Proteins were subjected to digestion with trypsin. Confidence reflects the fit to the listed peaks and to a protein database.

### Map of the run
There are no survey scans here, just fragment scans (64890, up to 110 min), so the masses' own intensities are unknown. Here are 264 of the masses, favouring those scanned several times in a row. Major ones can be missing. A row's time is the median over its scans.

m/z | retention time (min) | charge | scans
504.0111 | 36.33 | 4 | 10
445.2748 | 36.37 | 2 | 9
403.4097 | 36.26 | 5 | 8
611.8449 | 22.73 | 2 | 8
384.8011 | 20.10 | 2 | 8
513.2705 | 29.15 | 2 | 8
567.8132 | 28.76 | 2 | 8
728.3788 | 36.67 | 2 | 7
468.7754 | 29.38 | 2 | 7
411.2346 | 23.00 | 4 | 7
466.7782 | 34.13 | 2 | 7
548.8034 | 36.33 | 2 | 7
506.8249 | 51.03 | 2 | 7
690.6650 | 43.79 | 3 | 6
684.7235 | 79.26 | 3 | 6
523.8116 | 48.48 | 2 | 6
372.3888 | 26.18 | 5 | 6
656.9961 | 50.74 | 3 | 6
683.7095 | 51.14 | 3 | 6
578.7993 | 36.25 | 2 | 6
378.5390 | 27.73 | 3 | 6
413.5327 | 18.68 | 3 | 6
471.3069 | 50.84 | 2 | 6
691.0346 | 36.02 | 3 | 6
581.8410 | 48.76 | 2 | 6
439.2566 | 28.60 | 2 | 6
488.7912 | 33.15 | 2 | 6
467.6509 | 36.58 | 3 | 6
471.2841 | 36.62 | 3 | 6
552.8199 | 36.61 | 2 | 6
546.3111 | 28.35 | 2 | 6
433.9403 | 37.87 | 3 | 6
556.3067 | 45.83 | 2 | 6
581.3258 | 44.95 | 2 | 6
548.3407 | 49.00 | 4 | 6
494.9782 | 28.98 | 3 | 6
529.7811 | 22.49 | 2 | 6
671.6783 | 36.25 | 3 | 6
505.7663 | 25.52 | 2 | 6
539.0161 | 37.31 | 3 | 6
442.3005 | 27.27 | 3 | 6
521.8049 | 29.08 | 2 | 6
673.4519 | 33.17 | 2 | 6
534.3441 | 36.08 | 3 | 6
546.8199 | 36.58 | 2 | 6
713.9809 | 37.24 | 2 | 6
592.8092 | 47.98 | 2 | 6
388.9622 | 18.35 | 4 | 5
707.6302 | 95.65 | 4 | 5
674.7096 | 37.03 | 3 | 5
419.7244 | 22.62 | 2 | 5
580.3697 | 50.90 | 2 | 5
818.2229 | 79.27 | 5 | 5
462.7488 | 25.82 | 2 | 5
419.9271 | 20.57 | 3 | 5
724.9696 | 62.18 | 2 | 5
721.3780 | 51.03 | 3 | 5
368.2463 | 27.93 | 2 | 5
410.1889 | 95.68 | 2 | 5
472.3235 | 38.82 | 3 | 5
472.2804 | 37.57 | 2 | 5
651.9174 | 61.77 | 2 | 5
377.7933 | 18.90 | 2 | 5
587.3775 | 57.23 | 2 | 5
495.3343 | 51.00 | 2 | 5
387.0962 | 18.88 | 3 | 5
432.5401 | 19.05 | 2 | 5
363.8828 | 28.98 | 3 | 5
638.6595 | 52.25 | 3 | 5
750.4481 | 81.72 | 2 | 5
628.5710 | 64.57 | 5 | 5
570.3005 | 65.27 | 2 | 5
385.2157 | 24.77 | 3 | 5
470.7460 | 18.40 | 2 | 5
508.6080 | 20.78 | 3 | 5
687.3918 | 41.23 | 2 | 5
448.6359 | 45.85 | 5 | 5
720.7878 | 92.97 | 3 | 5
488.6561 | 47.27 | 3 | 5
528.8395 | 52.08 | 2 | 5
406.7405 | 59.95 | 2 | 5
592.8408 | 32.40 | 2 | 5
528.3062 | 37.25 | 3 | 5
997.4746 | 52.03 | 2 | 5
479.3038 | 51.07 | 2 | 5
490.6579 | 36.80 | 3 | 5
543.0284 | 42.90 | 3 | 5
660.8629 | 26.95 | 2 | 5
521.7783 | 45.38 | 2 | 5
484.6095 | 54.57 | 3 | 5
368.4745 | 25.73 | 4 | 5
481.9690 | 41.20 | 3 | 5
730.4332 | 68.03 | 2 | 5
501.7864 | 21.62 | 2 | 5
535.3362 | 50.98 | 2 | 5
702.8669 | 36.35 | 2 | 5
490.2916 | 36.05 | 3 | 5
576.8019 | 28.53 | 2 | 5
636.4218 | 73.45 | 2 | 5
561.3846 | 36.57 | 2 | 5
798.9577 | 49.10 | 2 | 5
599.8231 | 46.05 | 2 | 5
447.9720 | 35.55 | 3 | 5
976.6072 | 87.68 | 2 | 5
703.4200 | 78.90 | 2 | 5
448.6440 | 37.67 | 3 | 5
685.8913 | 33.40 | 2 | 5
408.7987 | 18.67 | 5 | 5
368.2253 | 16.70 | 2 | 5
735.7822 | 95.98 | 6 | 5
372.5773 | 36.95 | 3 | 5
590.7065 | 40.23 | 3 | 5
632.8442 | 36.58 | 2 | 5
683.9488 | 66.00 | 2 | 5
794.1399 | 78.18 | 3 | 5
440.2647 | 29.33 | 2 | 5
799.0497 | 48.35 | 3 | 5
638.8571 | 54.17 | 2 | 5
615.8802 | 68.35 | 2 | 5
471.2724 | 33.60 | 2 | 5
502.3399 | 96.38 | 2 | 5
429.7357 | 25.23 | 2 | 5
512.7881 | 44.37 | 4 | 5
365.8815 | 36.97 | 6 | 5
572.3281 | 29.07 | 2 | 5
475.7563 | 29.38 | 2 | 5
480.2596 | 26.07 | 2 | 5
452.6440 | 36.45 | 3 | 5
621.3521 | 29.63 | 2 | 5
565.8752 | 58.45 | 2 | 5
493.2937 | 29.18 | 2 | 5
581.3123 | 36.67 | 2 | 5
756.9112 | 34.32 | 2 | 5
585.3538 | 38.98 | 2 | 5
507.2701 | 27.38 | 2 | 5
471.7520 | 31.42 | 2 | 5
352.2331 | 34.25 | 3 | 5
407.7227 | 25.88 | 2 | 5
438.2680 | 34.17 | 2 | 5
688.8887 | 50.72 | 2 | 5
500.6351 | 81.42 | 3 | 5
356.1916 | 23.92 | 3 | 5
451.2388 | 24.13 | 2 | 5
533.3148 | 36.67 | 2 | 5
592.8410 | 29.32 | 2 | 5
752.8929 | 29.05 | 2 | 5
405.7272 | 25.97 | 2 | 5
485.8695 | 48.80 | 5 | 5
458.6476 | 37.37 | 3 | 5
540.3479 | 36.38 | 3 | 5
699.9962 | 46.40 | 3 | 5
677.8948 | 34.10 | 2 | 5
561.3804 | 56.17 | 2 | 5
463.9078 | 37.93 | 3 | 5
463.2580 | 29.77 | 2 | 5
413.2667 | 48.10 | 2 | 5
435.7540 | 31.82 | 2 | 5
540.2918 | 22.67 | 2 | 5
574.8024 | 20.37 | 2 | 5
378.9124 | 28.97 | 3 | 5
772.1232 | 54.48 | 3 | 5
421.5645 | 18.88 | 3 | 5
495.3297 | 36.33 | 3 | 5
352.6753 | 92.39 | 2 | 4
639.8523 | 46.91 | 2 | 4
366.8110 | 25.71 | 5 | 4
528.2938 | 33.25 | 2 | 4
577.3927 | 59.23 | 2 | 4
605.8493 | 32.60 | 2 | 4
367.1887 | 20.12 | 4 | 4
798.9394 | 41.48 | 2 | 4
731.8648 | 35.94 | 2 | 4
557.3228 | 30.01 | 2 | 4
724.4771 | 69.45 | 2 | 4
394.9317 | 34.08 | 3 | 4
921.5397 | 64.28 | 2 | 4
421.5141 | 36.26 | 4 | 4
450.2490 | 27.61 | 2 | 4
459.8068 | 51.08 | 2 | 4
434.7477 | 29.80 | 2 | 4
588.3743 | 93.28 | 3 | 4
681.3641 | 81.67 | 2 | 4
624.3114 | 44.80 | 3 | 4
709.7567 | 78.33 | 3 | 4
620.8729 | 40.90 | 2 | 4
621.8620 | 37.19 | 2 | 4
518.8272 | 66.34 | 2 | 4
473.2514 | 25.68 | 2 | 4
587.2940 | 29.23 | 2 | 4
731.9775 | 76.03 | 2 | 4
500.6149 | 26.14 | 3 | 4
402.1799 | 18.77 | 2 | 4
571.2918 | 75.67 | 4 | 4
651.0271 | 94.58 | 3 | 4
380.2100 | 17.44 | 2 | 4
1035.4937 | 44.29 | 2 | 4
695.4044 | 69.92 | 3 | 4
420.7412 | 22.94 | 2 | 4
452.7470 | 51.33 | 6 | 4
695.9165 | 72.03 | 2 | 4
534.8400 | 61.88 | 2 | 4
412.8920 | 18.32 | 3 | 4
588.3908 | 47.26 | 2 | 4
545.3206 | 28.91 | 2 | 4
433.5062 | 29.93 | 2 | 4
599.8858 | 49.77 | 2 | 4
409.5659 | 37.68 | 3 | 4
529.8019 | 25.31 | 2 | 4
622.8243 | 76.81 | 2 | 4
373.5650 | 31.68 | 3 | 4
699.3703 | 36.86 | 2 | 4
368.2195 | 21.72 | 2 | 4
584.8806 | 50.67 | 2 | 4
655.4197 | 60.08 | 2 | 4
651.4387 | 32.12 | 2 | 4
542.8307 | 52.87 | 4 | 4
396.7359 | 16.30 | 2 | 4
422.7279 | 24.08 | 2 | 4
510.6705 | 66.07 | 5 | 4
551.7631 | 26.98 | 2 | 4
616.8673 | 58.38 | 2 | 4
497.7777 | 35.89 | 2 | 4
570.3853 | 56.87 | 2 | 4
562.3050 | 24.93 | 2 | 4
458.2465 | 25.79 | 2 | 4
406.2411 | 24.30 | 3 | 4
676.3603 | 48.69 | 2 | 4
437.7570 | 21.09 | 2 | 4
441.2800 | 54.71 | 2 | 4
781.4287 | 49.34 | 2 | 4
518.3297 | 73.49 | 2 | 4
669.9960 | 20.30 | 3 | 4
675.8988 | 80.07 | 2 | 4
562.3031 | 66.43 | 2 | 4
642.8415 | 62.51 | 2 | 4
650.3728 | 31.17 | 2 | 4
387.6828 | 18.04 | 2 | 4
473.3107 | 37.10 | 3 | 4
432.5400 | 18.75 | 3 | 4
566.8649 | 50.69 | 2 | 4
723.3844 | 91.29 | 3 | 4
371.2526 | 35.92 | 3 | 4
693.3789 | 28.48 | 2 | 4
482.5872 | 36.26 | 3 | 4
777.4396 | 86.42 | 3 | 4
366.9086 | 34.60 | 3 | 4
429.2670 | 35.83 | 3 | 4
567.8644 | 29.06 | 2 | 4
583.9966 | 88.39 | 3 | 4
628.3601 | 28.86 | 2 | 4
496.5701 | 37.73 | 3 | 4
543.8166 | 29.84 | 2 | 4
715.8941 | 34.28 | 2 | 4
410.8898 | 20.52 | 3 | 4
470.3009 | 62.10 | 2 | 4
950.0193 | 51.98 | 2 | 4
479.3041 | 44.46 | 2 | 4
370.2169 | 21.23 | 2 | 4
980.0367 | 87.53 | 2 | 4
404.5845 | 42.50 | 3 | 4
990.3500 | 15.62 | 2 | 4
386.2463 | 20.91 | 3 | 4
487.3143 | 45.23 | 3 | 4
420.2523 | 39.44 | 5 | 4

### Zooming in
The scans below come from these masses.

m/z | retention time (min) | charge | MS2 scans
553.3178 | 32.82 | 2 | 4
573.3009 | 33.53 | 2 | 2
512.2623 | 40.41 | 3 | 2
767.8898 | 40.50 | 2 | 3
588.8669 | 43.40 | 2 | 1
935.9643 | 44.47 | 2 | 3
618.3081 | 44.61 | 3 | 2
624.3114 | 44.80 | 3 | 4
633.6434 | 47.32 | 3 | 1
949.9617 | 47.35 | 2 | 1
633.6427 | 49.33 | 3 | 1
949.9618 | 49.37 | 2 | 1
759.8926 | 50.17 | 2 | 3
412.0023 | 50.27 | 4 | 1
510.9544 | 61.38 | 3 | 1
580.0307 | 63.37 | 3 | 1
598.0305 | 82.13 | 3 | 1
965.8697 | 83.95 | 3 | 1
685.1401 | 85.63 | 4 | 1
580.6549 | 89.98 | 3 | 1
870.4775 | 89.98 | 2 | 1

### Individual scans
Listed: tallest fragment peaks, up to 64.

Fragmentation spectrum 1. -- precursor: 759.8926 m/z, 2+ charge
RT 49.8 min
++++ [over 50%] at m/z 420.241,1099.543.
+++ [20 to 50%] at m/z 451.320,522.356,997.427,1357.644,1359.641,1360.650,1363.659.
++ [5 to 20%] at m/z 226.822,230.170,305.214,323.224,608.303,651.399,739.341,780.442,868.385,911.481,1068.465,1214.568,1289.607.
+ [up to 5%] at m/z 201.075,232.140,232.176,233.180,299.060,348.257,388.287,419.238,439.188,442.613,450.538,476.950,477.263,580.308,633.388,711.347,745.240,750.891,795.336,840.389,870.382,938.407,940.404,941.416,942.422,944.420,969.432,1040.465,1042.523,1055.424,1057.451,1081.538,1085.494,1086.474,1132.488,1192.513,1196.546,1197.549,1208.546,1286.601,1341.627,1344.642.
Leading candidate: [TMTpro]-N[Deamidated]GMMEEAK[TMTpro]
How sure: 99%
Also possible: -
Matched peaks: whole tag = 305.214, b1 = 420.241, y1 = 451.320, b2 = 477.263, y2 = 522.356, a3 = 580.308, b3 = 608.303, y3-H2O = 633.388, y3 = 651.399, a4 = 711.347, b4 = 739.341, prec-H2O++ = 750.891, y4 = 780.442, a5 = 840.389, b5 = 868.385, y5 = 911.481, a6 = 969.432, b6 = 997.427, a7 = 1040.465, y6 = 1042.523, b7 = 1068.465, y7-H2O = 1081.538, y7 = 1099.543

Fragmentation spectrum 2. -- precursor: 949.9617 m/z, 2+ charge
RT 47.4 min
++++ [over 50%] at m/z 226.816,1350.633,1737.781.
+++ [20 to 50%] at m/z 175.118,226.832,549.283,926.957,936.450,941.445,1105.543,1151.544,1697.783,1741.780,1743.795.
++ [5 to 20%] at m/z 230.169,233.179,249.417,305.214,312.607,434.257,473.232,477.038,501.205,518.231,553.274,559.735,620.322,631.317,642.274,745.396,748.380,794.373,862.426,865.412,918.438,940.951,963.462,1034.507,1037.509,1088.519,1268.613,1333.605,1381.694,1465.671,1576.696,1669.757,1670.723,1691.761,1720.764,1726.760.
Leading candidate: [TMTpro]-T[Formyl]DAQNTAAYIGNGDR
How sure: 90%
Also possible: -
Matched peaks: y1 = 175.118, whole tag = 305.214, b1 = 434.257, y5-NH3 = 501.205, y5 = 518.231, b2 = 549.283, b3 = 620.322, y6 = 631.317, b4 = 748.380, y7 = 794.373, b5 = 862.426, y8 = 865.412, y9-H2O = 918.438, y9 = 936.450, prec-H2O++ = 940.951, prec-NH3++ = 941.445, b6 = 963.462, b7 = 1034.507, y10 = 1037.509, b8-NH3 = 1088.519, b8 = 1105.543, y11 = 1151.544, b9 = 1268.613, y13-NH3 = 1333.605, y13 = 1350.633, b10 = 1381.694, y14 = 1465.671

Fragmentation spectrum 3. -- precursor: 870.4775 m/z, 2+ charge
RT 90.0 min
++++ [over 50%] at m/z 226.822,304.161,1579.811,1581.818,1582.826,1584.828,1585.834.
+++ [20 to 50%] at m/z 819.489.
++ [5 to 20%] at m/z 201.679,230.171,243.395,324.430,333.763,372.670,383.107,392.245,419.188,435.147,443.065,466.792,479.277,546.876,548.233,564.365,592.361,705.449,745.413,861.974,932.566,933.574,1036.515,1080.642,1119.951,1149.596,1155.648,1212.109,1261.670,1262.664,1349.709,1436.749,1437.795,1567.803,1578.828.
Leading candidate: [TMTpro]-SSLLNLFLEDER
How sure: 99%
Also possible: -
Matched peaks: y2 = 304.161, b1 = 392.245, y3 = 419.188, b2 = 479.277, y4 = 548.233, a3 = 564.365, b3 = 592.361, b4 = 705.449, b5 = 819.489, prec-NH3++ = 861.974, b6 = 932.566, b6 M+1 = 933.574, y10 = 1261.670, y10 M+1 = 1262.664

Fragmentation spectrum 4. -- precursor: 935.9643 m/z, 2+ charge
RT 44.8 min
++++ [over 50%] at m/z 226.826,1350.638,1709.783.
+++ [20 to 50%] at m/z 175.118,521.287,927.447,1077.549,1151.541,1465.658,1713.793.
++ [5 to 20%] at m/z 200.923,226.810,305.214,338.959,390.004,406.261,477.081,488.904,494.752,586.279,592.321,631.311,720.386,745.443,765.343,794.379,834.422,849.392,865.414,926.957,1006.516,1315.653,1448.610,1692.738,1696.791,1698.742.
Against scan 2, the neutral mass is about 27.99 Da lighter. Recurring here: scan 2's y1, y6, y7, y8, y11, y13 and y14. Moved by the same mass: that scan's b1 to 406.261, b2 to 521.287, b3 to 592.321, b4 to 720.386, b5 to 834.422.
Leading candidate: [TMTpro]-TDAQNTAAYIGNGDR
How sure: 99%
Also possible: -
Matched peaks: y1 = 175.118, whole tag = 305.214, b1 = 406.261, b2 = 521.287, b3 = 592.321, y6 = 631.311, b4 = 720.386, y7 = 794.379, b5 = 834.422, y8 = 865.414, prec-H2O++ = 926.957, prec-NH3++ = 927.447, b7 = 1006.516, b8 = 1077.549, y11 = 1151.541, y13 = 1350.638, y14 = 1465.658, b14 = 1696.791

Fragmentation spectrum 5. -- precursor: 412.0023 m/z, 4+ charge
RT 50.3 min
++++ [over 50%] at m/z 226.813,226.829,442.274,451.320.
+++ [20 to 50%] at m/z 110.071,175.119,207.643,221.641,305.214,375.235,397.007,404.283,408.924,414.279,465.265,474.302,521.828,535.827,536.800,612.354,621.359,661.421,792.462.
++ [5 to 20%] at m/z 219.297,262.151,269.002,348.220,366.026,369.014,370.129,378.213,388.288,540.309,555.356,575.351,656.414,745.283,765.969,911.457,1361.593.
Leading candidate: [TMTpro]-VYLRPHTVLSR
How sure: 99%
Also possible: -
Matched peaks: imm. H = 110.071, y1 = 175.119, y2 = 262.151, whole tag = 305.214, y3 = 375.235, b1 = 404.283, y4 = 474.302, b6++ = 535.827, y5 = 575.351, y10-H2O++ = 612.354, y10++ = 621.359

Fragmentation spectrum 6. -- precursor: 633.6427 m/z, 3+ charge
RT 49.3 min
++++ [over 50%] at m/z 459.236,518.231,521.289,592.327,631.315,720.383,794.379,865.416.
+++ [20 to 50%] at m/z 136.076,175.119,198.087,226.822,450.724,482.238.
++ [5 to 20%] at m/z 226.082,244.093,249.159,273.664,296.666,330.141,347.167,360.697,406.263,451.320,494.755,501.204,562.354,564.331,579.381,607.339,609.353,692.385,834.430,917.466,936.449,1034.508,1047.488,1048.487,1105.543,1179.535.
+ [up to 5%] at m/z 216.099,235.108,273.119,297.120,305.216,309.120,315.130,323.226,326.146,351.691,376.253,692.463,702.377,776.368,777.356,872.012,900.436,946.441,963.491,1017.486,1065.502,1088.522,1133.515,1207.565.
Same neutral mass as scan 2, at another charge, but 2 min later. A modification may sit on another residue here, which would move the fragments between the two sites. The peaks in common include scan 2's b7, b8, y1, y5, y6, y7, y8 and y9.
Leading candidate: [TMTpro]-TDAQNT[Formyl]AAYIGNGDR
How sure: 90%
Also possible: -
Matched peaks: imm. Y = 136.076, y1 = 175.119, internal NT[Formyl]-CO = 216.099, internal NT[Formyl]-H2O = 226.082, internal AY = 235.108, internal NT[Formyl] = 244.093, y2-NH3 = 273.119, whole tag = 305.216, internal DAQ = 315.130, y3-NH3 = 330.141, y3 = 347.167, b1 = 406.263, y5-NH3 = 501.204, y5 = 518.231, b2 = 521.289, a3 = 564.331, b3 = 592.327, y6 = 631.315, a4 = 692.385, b4-H2O = 702.377, b4 = 720.383, y7-H2O = 776.368, y7-NH3 = 777.356, y7 = 794.379, b5 = 834.430, y8 = 865.416, y9 = 936.449, b6-NH3 = 946.441, b7-NH3 = 1017.486, b7 = 1034.508, y10-H2O = 1047.488, y10-H2O M+1 = 1048.487, y10 = 1065.502, b8-NH3 = 1088.522, b8 = 1105.543, y11 = 1179.535

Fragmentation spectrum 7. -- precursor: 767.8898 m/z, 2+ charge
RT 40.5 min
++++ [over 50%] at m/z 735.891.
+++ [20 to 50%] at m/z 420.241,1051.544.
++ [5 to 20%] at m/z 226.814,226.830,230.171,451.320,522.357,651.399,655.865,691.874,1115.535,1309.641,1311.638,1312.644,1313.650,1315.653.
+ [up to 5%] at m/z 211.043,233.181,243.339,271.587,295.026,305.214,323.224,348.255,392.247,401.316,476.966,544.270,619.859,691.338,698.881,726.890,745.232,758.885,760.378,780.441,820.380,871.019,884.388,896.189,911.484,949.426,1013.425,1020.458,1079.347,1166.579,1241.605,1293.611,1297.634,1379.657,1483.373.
Relative to scan 1, the neutral mass is about 15.99 Da heavier. Recurring here: scan 1's b1, y1, y2, y3, y4 and y5. Shifted by that mass: scan 1's b5 to 884.388, b6 to 1013.425, y7 to 1115.535.
Leading candidate: [TMTpro]-N[Deamidated]GM[Oxidation]MEEAK[TMTpro]
How sure: 90%
Also possible: [TMTpro]-N[Deamidated]GMM[Oxidation]EEAK[TMTpro] (5%)
Too few site-determining ions to place the modification firmly.
Matched peaks for the first candidate: whole tag = 305.214, a1 = 392.247, b1 = 420.241, y1 = 451.320, y2 = 522.357, y3 = 651.399, b4-CH4SO = 691.338, prec-CH4SO++ = 735.891, prec-H2O++ = 758.885, y4 = 780.441, b5-CH4SO = 820.380, b5 = 884.388, y5 = 911.484, b6-CH4SO = 949.426, b6 = 1013.425, b7-CH4SO = 1020.458, y7-CH4SO = 1051.544, y7 = 1115.535

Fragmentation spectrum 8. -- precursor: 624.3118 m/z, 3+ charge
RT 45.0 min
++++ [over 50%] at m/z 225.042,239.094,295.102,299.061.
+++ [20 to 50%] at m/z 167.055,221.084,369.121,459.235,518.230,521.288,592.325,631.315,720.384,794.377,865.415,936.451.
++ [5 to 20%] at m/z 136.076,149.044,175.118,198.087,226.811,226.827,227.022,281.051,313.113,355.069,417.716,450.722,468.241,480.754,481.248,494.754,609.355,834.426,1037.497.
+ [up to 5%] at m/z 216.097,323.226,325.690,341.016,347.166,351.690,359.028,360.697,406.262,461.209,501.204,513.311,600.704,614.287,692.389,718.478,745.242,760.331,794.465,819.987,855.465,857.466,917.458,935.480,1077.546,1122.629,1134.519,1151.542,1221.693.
The same neutral mass as scan 4, at another charge and at about the same time. Shared peaks include scan 4's b4, b5, b8, y1, y6, y7, y8 and y11.
Leading candidate: [TMTpro]-TDAQNTAAYIGNGDR
How sure: 99%
Also possible: -
Matched peaks: imm. Y = 136.076, y1 = 175.118, y3 = 347.166, b1 = 406.262, y4 = 461.209, y5-NH3 = 501.204, y5 = 518.230, b2 = 521.288, b3 = 592.325, y6-NH3 = 614.287, y6 = 631.315, a4 = 692.389, b4 = 720.384, y7 = 794.377, b5 = 834.426, y8 = 865.415, b6-H2O = 917.458, b6 = 935.480, y9 = 936.451, y10 = 1037.497, b8 = 1077.546, y11-NH3 = 1134.519, y11 = 1151.542

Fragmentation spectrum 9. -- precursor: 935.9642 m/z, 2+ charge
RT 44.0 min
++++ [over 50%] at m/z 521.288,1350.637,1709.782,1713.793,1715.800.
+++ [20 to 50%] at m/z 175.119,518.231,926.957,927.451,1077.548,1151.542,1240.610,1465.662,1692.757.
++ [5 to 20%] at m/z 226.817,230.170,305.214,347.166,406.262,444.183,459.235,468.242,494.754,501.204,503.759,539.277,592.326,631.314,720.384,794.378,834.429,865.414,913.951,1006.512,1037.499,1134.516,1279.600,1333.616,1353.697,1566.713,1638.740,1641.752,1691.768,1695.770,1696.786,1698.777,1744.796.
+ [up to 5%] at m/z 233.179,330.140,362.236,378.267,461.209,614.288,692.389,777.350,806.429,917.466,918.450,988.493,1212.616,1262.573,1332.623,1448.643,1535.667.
The same precursor as scan 4. The peaks in common include that scan's b8, y1, y6, y7, y8, y11, y13 and y14.
Leading candidate: [TMTpro]-TDAQNTAAYIGNGDR
How sure: 99%
Also possible: -
Matched peaks: y1 = 175.119, whole tag = 305.214, y3-NH3 = 330.140, y3 = 347.166, a1 = 378.267, b1 = 406.262, y4-NH3 = 444.183, y4 = 461.209, y5-NH3 = 501.204, y5 = 518.231, b2 = 521.288, b3 = 592.326, y6-NH3 = 614.288, y6 = 631.314, a4 = 692.389, b4 = 720.384, y7-NH3 = 777.350, y7 = 794.378, a5 = 806.429, b5 = 834.429, y8 = 865.414, b6-H2O = 917.466, b6-NH3 = 918.450, prec-H2O++ = 926.957, prec-NH3++ = 927.451, b7-H2O = 988.493, b7 = 1006.512, y10 = 1037.499, b8 = 1077.548, y11-NH3 = 1134.516, y11 = 1151.542, a9 = 1212.616, b9 = 1240.610, y12-NH3 = 1262.573, y12 = 1279.600, y13-H2O = 1332.623, y13-NH3 = 1333.616, y13 = 1350.637, b10 = 1353.697, y14-NH3 = 1448.643, y14 = 1465.662

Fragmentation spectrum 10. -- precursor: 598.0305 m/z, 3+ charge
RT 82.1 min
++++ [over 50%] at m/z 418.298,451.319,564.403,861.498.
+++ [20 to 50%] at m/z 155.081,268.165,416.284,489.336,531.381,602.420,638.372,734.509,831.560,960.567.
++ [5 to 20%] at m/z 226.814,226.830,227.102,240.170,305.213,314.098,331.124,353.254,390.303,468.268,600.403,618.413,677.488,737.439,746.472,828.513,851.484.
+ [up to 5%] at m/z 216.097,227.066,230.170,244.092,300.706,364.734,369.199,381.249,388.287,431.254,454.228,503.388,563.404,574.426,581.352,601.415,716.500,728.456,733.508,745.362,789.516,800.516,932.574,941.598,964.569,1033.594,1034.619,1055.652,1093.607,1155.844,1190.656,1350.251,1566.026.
Leading candidate: [TMTpro]-LALPELNVGLVHGR
How sure: 99%
Also possible: -
Matched peaks: whole tag = 305.213, y3 = 369.199, a1 = 390.303, b1 = 418.298, internal PELN = 454.228, y4 = 468.268, b2 = 489.336, a3 = 574.426, y5 = 581.352, b3 = 602.420, y6 = 638.372, y7 = 737.439, a5 = 800.516, b5 = 828.513, y8 = 851.484, b6 = 941.598, y9 = 964.569, y10 = 1093.607, y11 = 1190.656
Apparently also in the isolation window: [TMTpro]-IISQDVPGLLK[TMTpro], charge 3, m/z 597.71; its peaks: y1 = 451.319, b2 = 531.381, y2 = 564.403, b3 = 618.413, y3 = 677.488, y4 = 734.509, b4 = 746.472, y5 = 831.560, b5 = 861.498, b6 = 960.567

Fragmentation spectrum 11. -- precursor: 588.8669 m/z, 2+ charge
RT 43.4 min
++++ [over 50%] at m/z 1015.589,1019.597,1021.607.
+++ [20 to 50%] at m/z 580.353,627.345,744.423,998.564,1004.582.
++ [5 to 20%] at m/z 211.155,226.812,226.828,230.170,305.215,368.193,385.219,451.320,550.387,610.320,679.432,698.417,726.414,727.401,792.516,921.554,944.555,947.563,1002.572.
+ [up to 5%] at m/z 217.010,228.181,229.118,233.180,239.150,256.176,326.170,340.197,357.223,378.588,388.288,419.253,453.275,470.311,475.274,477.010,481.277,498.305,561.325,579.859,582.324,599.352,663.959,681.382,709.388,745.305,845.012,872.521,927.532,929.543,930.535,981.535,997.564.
Leading candidate: RVEIEVK[TMTpro]
How sure: 98%
Also possible: -
Matched peaks: a2 = 228.181, b2-NH3 = 239.150, b2 = 256.176, whole tag = 305.215, a3 = 357.223, b3-NH3 = 368.193, b3 = 385.219, y1 = 451.320, a4 = 470.311, b4-NH3 = 481.277, b4 = 498.305, y2 = 550.387, prec-H2O++ = 579.859, prec-NH3++ = 580.353, a5 = 599.352, b5-NH3 = 610.320, b5 = 627.345, y3 = 679.432, a6 = 698.417, b6-NH3 = 709.388, b6 = 726.414, y4 = 792.516, y5 = 921.554

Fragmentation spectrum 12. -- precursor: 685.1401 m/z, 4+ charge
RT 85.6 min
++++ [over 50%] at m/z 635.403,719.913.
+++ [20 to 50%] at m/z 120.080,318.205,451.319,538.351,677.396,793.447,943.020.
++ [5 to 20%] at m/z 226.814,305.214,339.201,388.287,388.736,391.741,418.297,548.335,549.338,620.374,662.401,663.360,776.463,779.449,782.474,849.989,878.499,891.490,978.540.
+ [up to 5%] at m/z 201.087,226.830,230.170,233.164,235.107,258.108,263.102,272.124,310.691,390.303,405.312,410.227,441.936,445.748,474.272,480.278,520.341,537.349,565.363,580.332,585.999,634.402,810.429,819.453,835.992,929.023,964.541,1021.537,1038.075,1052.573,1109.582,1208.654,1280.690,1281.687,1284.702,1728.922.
Leading candidate: [TMTpro]-IMAGVDK[TMTpro]DFLGEAFPSK[TMTpro]
How sure: 99%
Also possible: -
Matched peaks: imm. F = 120.080, internal EA = 201.087, internal DF-CO = 235.107, internal GEA = 258.108, internal DF = 263.102, internal GVD = 272.124, whole tag = 305.214, y3++ = 318.205, a1 = 390.303, y4++ = 391.741, b1 = 418.297, y1 = 451.319, y2-H2O = 520.341, y2 = 538.351, internal DK[TMTpro] = 548.335, b2 = 549.338, b3 = 620.374, y3 = 635.403, b7++ = 662.401, internal DK[TMTpro]D = 663.360, b4 = 677.396, b8++ = 719.913, b5 = 776.463, y4 = 782.474, b9++ = 793.447, internal DK[TMTpro]DF = 810.429, b10++ = 849.989, b11++ = 878.499, b6 = 891.490, b12++ = 943.020, y6-H2O = 964.541, b13++ = 978.540

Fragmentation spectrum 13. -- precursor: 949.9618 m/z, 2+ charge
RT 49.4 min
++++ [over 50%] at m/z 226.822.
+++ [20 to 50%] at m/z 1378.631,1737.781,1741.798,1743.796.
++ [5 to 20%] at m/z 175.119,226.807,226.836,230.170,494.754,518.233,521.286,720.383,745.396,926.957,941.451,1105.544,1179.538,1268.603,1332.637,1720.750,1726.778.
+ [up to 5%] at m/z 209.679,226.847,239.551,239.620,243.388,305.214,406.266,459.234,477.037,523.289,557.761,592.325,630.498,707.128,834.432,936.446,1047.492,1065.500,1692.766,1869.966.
Same precursor as scan 2, but 2 min later. A modification may sit on another residue here, which would move the fragments between the two sites. The peaks in common include scan 2's b8, b9, y1, y5 and y9.
Leading candidate: [TMTpro]-TDAQNT[Formyl]AAYIGNGDR
How sure: 90%
Also possible: -
Matched peaks: y1 = 175.119, whole tag = 305.214, b1 = 406.266, y5 = 518.233, b2 = 521.286, b3 = 592.325, b4 = 720.383, b5 = 834.432, y9 = 936.446, prec-NH3++ = 941.451, y10-H2O = 1047.492, y10 = 1065.500, b8 = 1105.544, y11 = 1179.538, b9 = 1268.603, y13 = 1378.631

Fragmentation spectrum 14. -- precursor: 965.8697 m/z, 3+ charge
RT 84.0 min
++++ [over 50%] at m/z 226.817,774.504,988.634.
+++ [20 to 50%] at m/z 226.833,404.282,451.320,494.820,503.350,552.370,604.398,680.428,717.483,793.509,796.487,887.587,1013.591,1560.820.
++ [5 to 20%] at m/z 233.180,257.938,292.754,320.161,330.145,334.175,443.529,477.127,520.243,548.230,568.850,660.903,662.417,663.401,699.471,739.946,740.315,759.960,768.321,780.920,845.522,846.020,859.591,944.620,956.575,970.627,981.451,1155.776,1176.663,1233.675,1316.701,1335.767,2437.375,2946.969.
Leading candidate: [TMTpro]-VVTLGITPSYPETGYGYIQTK[TMTpro]
How sure: 99%
Also possible: -
Matched peaks: internal GYI = 334.175, b1 = 404.282, y1 = 451.320, b2 = 503.350, y2 = 552.370, b3 = 604.398, y3-H2O = 662.417, y3-NH3 = 663.401, y3 = 680.428, b4-H2O = 699.471, b4 = 717.483, b5 = 774.504, y11++ = 780.920, y4 = 793.509, a6 = 859.591, b6 = 887.587, y5 = 956.575, b7-H2O = 970.627, b7 = 988.634, y6 = 1013.591, y7 = 1176.663, y8 = 1233.675, y11 = 1560.820

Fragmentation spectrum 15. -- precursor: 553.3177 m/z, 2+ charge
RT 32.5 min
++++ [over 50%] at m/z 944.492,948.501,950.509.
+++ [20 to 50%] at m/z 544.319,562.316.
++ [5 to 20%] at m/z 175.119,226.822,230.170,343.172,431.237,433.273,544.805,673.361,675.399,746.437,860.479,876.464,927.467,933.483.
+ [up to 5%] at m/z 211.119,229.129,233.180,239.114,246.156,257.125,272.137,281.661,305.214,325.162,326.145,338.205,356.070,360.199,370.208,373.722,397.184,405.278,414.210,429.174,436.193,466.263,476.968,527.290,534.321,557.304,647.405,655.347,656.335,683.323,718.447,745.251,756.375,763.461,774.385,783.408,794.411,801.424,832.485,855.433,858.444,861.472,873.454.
Leading candidate: [TMTpro]-QELANAR
How sure: 99%
Also possible: -
Matched peaks: y1 = 175.119, y2-NH3 = 229.129, y2 = 246.156, internal ANA = 257.125, whole tag = 305.214, y3-NH3 = 343.172, y3 = 360.199, internal LANA = 370.208, a1 = 405.278, y4-NH3 = 414.210, y4 = 431.237, b1 = 433.273, y5-NH3 = 527.290, a2 = 534.321, y5 = 544.319, prec-NH3++ = 544.805, b2 = 562.316, a3 = 647.405, y6-H2O = 655.347, y6-NH3 = 656.335, y6 = 673.361, b3 = 675.399, b4 = 746.437, a5 = 832.485, b5 = 860.479

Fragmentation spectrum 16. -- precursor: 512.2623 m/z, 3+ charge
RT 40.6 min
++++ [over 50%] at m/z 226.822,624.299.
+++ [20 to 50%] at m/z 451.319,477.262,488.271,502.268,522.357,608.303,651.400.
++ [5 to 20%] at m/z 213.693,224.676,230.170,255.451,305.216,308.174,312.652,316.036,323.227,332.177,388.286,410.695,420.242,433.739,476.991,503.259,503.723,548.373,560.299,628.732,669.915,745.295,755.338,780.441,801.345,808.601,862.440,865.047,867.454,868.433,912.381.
The same neutral mass as scan 7, in a different charge state and at about the same time. Recurring here: scan 7's b1, y1, y2, y3 and y4.
Leading candidate: [TMTpro]-N[Deamidated]GM[Oxidation]MEEAK[TMTpro]
How sure: 85%
Also possible: [TMTpro]-N[Deamidated]GMM[Oxidation]EEAK[TMTpro] (15%)
Too few site-determining ions to place the modification firmly.
Matched peaks for the first candidate: whole tag = 305.216, b1 = 420.242, y1 = 451.319, b2 = 477.262, y2 = 522.357, b3-CH4SO = 560.299, b3 = 624.299, y3 = 651.400, b4 = 755.338, y4 = 780.441

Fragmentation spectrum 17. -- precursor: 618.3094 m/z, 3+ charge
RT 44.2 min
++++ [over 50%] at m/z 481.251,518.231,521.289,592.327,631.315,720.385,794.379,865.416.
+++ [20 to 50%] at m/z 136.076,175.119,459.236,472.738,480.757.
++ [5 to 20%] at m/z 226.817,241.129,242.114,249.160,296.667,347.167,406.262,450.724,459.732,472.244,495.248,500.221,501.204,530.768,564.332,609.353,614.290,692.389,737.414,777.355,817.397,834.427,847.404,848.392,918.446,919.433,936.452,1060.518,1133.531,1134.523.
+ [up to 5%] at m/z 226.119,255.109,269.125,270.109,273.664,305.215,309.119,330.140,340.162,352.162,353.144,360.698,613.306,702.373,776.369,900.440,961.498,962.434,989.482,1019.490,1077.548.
Compared with scan 8, the neutral mass is about 18.01 Da lighter. Shared peaks include that scan's b5, y1, y3, y5, y6, y7, y8 and y9. Moved by the same mass: that scan's y10 to 1019.490, y11 to 1133.531.
Leading candidate: [TMTpro]-TDAQNT[Dehydrated]AAYIGNGDR
How sure: 90%
Also possible: -
Matched peaks: imm. Y = 136.076, y1 = 175.119, internal T[Dehydrated]AA = 226.119, internal NT[Dehydrated]A = 269.125, whole tag = 305.215, y3-NH3 = 330.140, internal NT[Dehydrated]AA = 340.162, y3 = 347.167, b1 = 406.262, y5-H2O = 500.221, y5-NH3 = 501.204, y5 = 518.231, b2 = 521.289, a3 = 564.332, b3 = 592.327, y6-H2O = 613.306, y6-NH3 = 614.290, y6 = 631.315, a4 = 692.389, b4-H2O = 702.373, b4 = 720.385, y7-H2O = 776.369, y7-NH3 = 777.355, y7 = 794.379, b5-NH3 = 817.397, b5 = 834.427, y8-H2O = 847.404, y8-NH3 = 848.392, y8 = 865.416, b6-NH3 = 900.440, y9-H2O = 918.446, y9-NH3 = 919.433, y9 = 936.452, y10 = 1019.490, y11 = 1133.531

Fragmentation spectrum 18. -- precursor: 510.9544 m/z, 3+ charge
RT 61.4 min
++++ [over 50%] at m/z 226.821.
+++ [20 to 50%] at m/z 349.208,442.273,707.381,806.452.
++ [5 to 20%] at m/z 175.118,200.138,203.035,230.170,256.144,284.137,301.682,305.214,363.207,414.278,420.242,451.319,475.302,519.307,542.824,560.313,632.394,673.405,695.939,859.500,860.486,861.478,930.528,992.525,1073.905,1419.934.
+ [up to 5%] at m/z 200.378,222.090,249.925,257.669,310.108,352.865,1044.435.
Leading candidate: [TMTpro]-HPWVFSGAVAR
How sure: 99%
Also possible: -
Matched peaks: y1 = 175.118, whole tag = 305.214, b3++ = 363.207, a1 = 414.278, b1 = 442.273, y6 = 560.313, y7 = 707.381, y8 = 806.452, y9 = 992.525

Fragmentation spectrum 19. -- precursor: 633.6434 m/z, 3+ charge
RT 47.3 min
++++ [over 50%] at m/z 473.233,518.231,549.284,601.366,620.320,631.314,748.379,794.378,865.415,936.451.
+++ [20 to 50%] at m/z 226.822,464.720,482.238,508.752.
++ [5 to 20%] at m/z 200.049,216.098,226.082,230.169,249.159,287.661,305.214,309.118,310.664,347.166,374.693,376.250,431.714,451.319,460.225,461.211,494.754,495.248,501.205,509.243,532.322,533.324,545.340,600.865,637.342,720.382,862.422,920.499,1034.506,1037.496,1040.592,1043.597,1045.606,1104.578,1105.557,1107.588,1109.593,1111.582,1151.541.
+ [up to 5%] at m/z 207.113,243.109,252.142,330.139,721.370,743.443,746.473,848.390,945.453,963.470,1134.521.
Same neutral mass as scan 2, at another charge and at about the same time. Recurring here: that scan's b7, y5, y6, y7, y8, y9, y10 and y11.
Leading candidate: [TMTpro]-T[Formyl]DAQNTAAYIGNGDR
How sure: 90%
Also possible: -
Matched peaks: internal NT = 216.098, internal QN = 243.109, whole tag = 305.214, y3-NH3 = 330.139, y3 = 347.166, y4 = 461.211, y5-NH3 = 501.205, y5 = 518.231, b2 = 549.284, b3 = 620.320, y6 = 631.314, a4 = 720.382, b4 = 748.379, y7 = 794.378, y8-NH3 = 848.390, b5 = 862.422, y8 = 865.415, y9 = 936.451, b6-H2O = 945.453, b6 = 963.470, b7 = 1034.506, y10 = 1037.496, y11-NH3 = 1134.521, y11 = 1151.541

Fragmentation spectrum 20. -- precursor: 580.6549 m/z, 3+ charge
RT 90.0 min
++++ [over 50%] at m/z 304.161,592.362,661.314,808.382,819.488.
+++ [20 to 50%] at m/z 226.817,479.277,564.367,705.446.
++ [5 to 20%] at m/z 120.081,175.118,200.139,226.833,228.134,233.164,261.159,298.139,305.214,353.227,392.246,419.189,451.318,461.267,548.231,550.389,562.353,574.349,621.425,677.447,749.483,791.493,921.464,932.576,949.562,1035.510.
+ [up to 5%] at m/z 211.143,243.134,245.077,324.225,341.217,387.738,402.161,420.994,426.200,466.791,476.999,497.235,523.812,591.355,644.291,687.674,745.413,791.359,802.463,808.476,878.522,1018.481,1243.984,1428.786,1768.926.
The same neutral mass as scan 3, in a different charge state and at about the same time. Shared peaks include scan 3's b2, b3, b4, b5, b6, y2, y3 and y4.
Leading candidate: [TMTpro]-SSLLNLFLEDER
How sure: 99%
Also possible: -
Matched peaks: imm. F = 120.081, y1 = 175.118, internal LN-CO = 200.139, internal LN = 228.134, internal LF-CO = 233.164, internal LE = 243.134, internal ED = 245.077, internal LF = 261.159, y2 = 304.161, whole tag = 305.214, internal LLN = 341.217, b1 = 392.246, y3-NH3 = 402.161, y3 = 419.189, b2-H2O = 461.267, b2 = 479.277, y4 = 548.231, a3 = 564.367, b3-H2O = 574.349, b3 = 592.362, y5-NH3 = 644.291, y5 = 661.314, a4 = 677.447, b4 = 705.446, y6-NH3 = 791.359, a5 = 791.493, b5-NH3 = 802.463, y6 = 808.382, b5 = 819.488, y7 = 921.464, b6 = 932.576, y8-NH3 = 1018.481, y8 = 1035.510

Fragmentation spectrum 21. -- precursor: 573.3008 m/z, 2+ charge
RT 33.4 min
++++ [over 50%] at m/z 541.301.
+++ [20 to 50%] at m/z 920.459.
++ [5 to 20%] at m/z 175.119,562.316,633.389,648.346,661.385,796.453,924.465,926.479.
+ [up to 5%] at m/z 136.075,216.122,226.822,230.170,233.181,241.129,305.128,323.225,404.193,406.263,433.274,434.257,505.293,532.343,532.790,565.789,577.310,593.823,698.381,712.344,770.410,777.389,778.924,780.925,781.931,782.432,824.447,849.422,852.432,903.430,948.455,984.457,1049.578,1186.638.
Leading candidate: [TMTpro]-EAGVYM[Oxidation]R
How sure: 90%
Also possible: -
Matched peaks: imm. Y = 136.075, y1 = 175.119, y2-NH3 = 305.128, a1 = 406.263, b1 = 434.257, b2 = 505.293, prec-CH4SO++ = 541.301, b3 = 562.316, y5-CH4SO = 577.310, a4 = 633.389, y6-CH4SO = 648.346, b4 = 661.385, y6 = 712.344, a5 = 796.453, b5 = 824.447

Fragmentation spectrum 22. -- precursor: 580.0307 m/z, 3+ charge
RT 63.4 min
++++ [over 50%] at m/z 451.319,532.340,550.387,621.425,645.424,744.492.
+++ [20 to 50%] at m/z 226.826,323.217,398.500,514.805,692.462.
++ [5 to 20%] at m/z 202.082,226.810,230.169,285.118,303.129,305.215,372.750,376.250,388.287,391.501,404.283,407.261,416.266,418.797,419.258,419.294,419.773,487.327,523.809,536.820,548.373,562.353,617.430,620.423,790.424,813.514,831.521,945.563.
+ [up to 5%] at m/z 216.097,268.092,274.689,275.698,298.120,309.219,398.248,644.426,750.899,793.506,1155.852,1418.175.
Leading candidate: [TMTpro]-NLIVSNTAAVK[TMTpro]
How sure: 99%
Also possible: -
Matched peaks: internal SN = 202.082, internal NT = 216.097, y2++ = 275.698, internal SNT-H2O = 285.118, internal SNT = 303.129, whole tag = 305.215, b1 = 419.258, y1 = 451.319, b2 = 532.340, y2 = 550.387, a3 = 617.430, y3 = 621.425, b3 = 645.424, y4 = 692.462, b4 = 744.492, y5 = 793.506, b5-H2O = 813.514, b5 = 831.521, b6 = 945.563

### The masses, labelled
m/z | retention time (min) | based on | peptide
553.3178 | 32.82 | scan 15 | [TMTpro]-QELANAR
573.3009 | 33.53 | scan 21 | [TMTpro]-EAGVYM[Oxidation]R
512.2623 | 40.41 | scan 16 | [TMTpro]-N[Deamidated]GM[Oxidation]MEEAK[TMTpro] (site uncertain)
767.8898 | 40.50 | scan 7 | [TMTpro]-N[Deamidated]GM[Oxidation]MEEAK[TMTpro] (site uncertain)
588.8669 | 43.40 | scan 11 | RVEIEVK[TMTpro]
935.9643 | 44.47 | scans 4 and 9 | [TMTpro]-TDAQNTAAYIGNGDR
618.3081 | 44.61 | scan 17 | [TMTpro]-TDAQNT[Dehydrated]AAYIGNGDR
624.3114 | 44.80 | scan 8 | [TMTpro]-TDAQNTAAYIGNGDR
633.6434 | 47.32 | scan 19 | [TMTpro]-T[Formyl]DAQNTAAYIGNGDR
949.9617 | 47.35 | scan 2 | [TMTpro]-T[Formyl]DAQNTAAYIGNGDR
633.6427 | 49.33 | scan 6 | [TMTpro]-TDAQNT[Formyl]AAYIGNGDR
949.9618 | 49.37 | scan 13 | [TMTpro]-TDAQNT[Formyl]AAYIGNGDR
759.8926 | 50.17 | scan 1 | [TMTpro]-N[Deamidated]GMMEEAK[TMTpro]
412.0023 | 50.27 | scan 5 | [TMTpro]-VYLRPHTVLSR
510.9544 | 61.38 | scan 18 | [TMTpro]-HPWVFSGAVAR
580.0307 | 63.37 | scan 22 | [TMTpro]-NLIVSNTAAVK[TMTpro]
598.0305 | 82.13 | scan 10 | [TMTpro]-LALPELNVGLVHGR
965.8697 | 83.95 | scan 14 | [TMTpro]-VVTLGITPSYPETGYGYIQTK[TMTpro]
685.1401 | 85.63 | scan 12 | [TMTpro]-IMAGVDK[TMTpro]DFLGEAFPSK[TMTpro]
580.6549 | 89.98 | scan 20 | [TMTpro]-SSLLNLFLEDER
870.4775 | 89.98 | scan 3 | [TMTpro]-SSLLNLFLEDER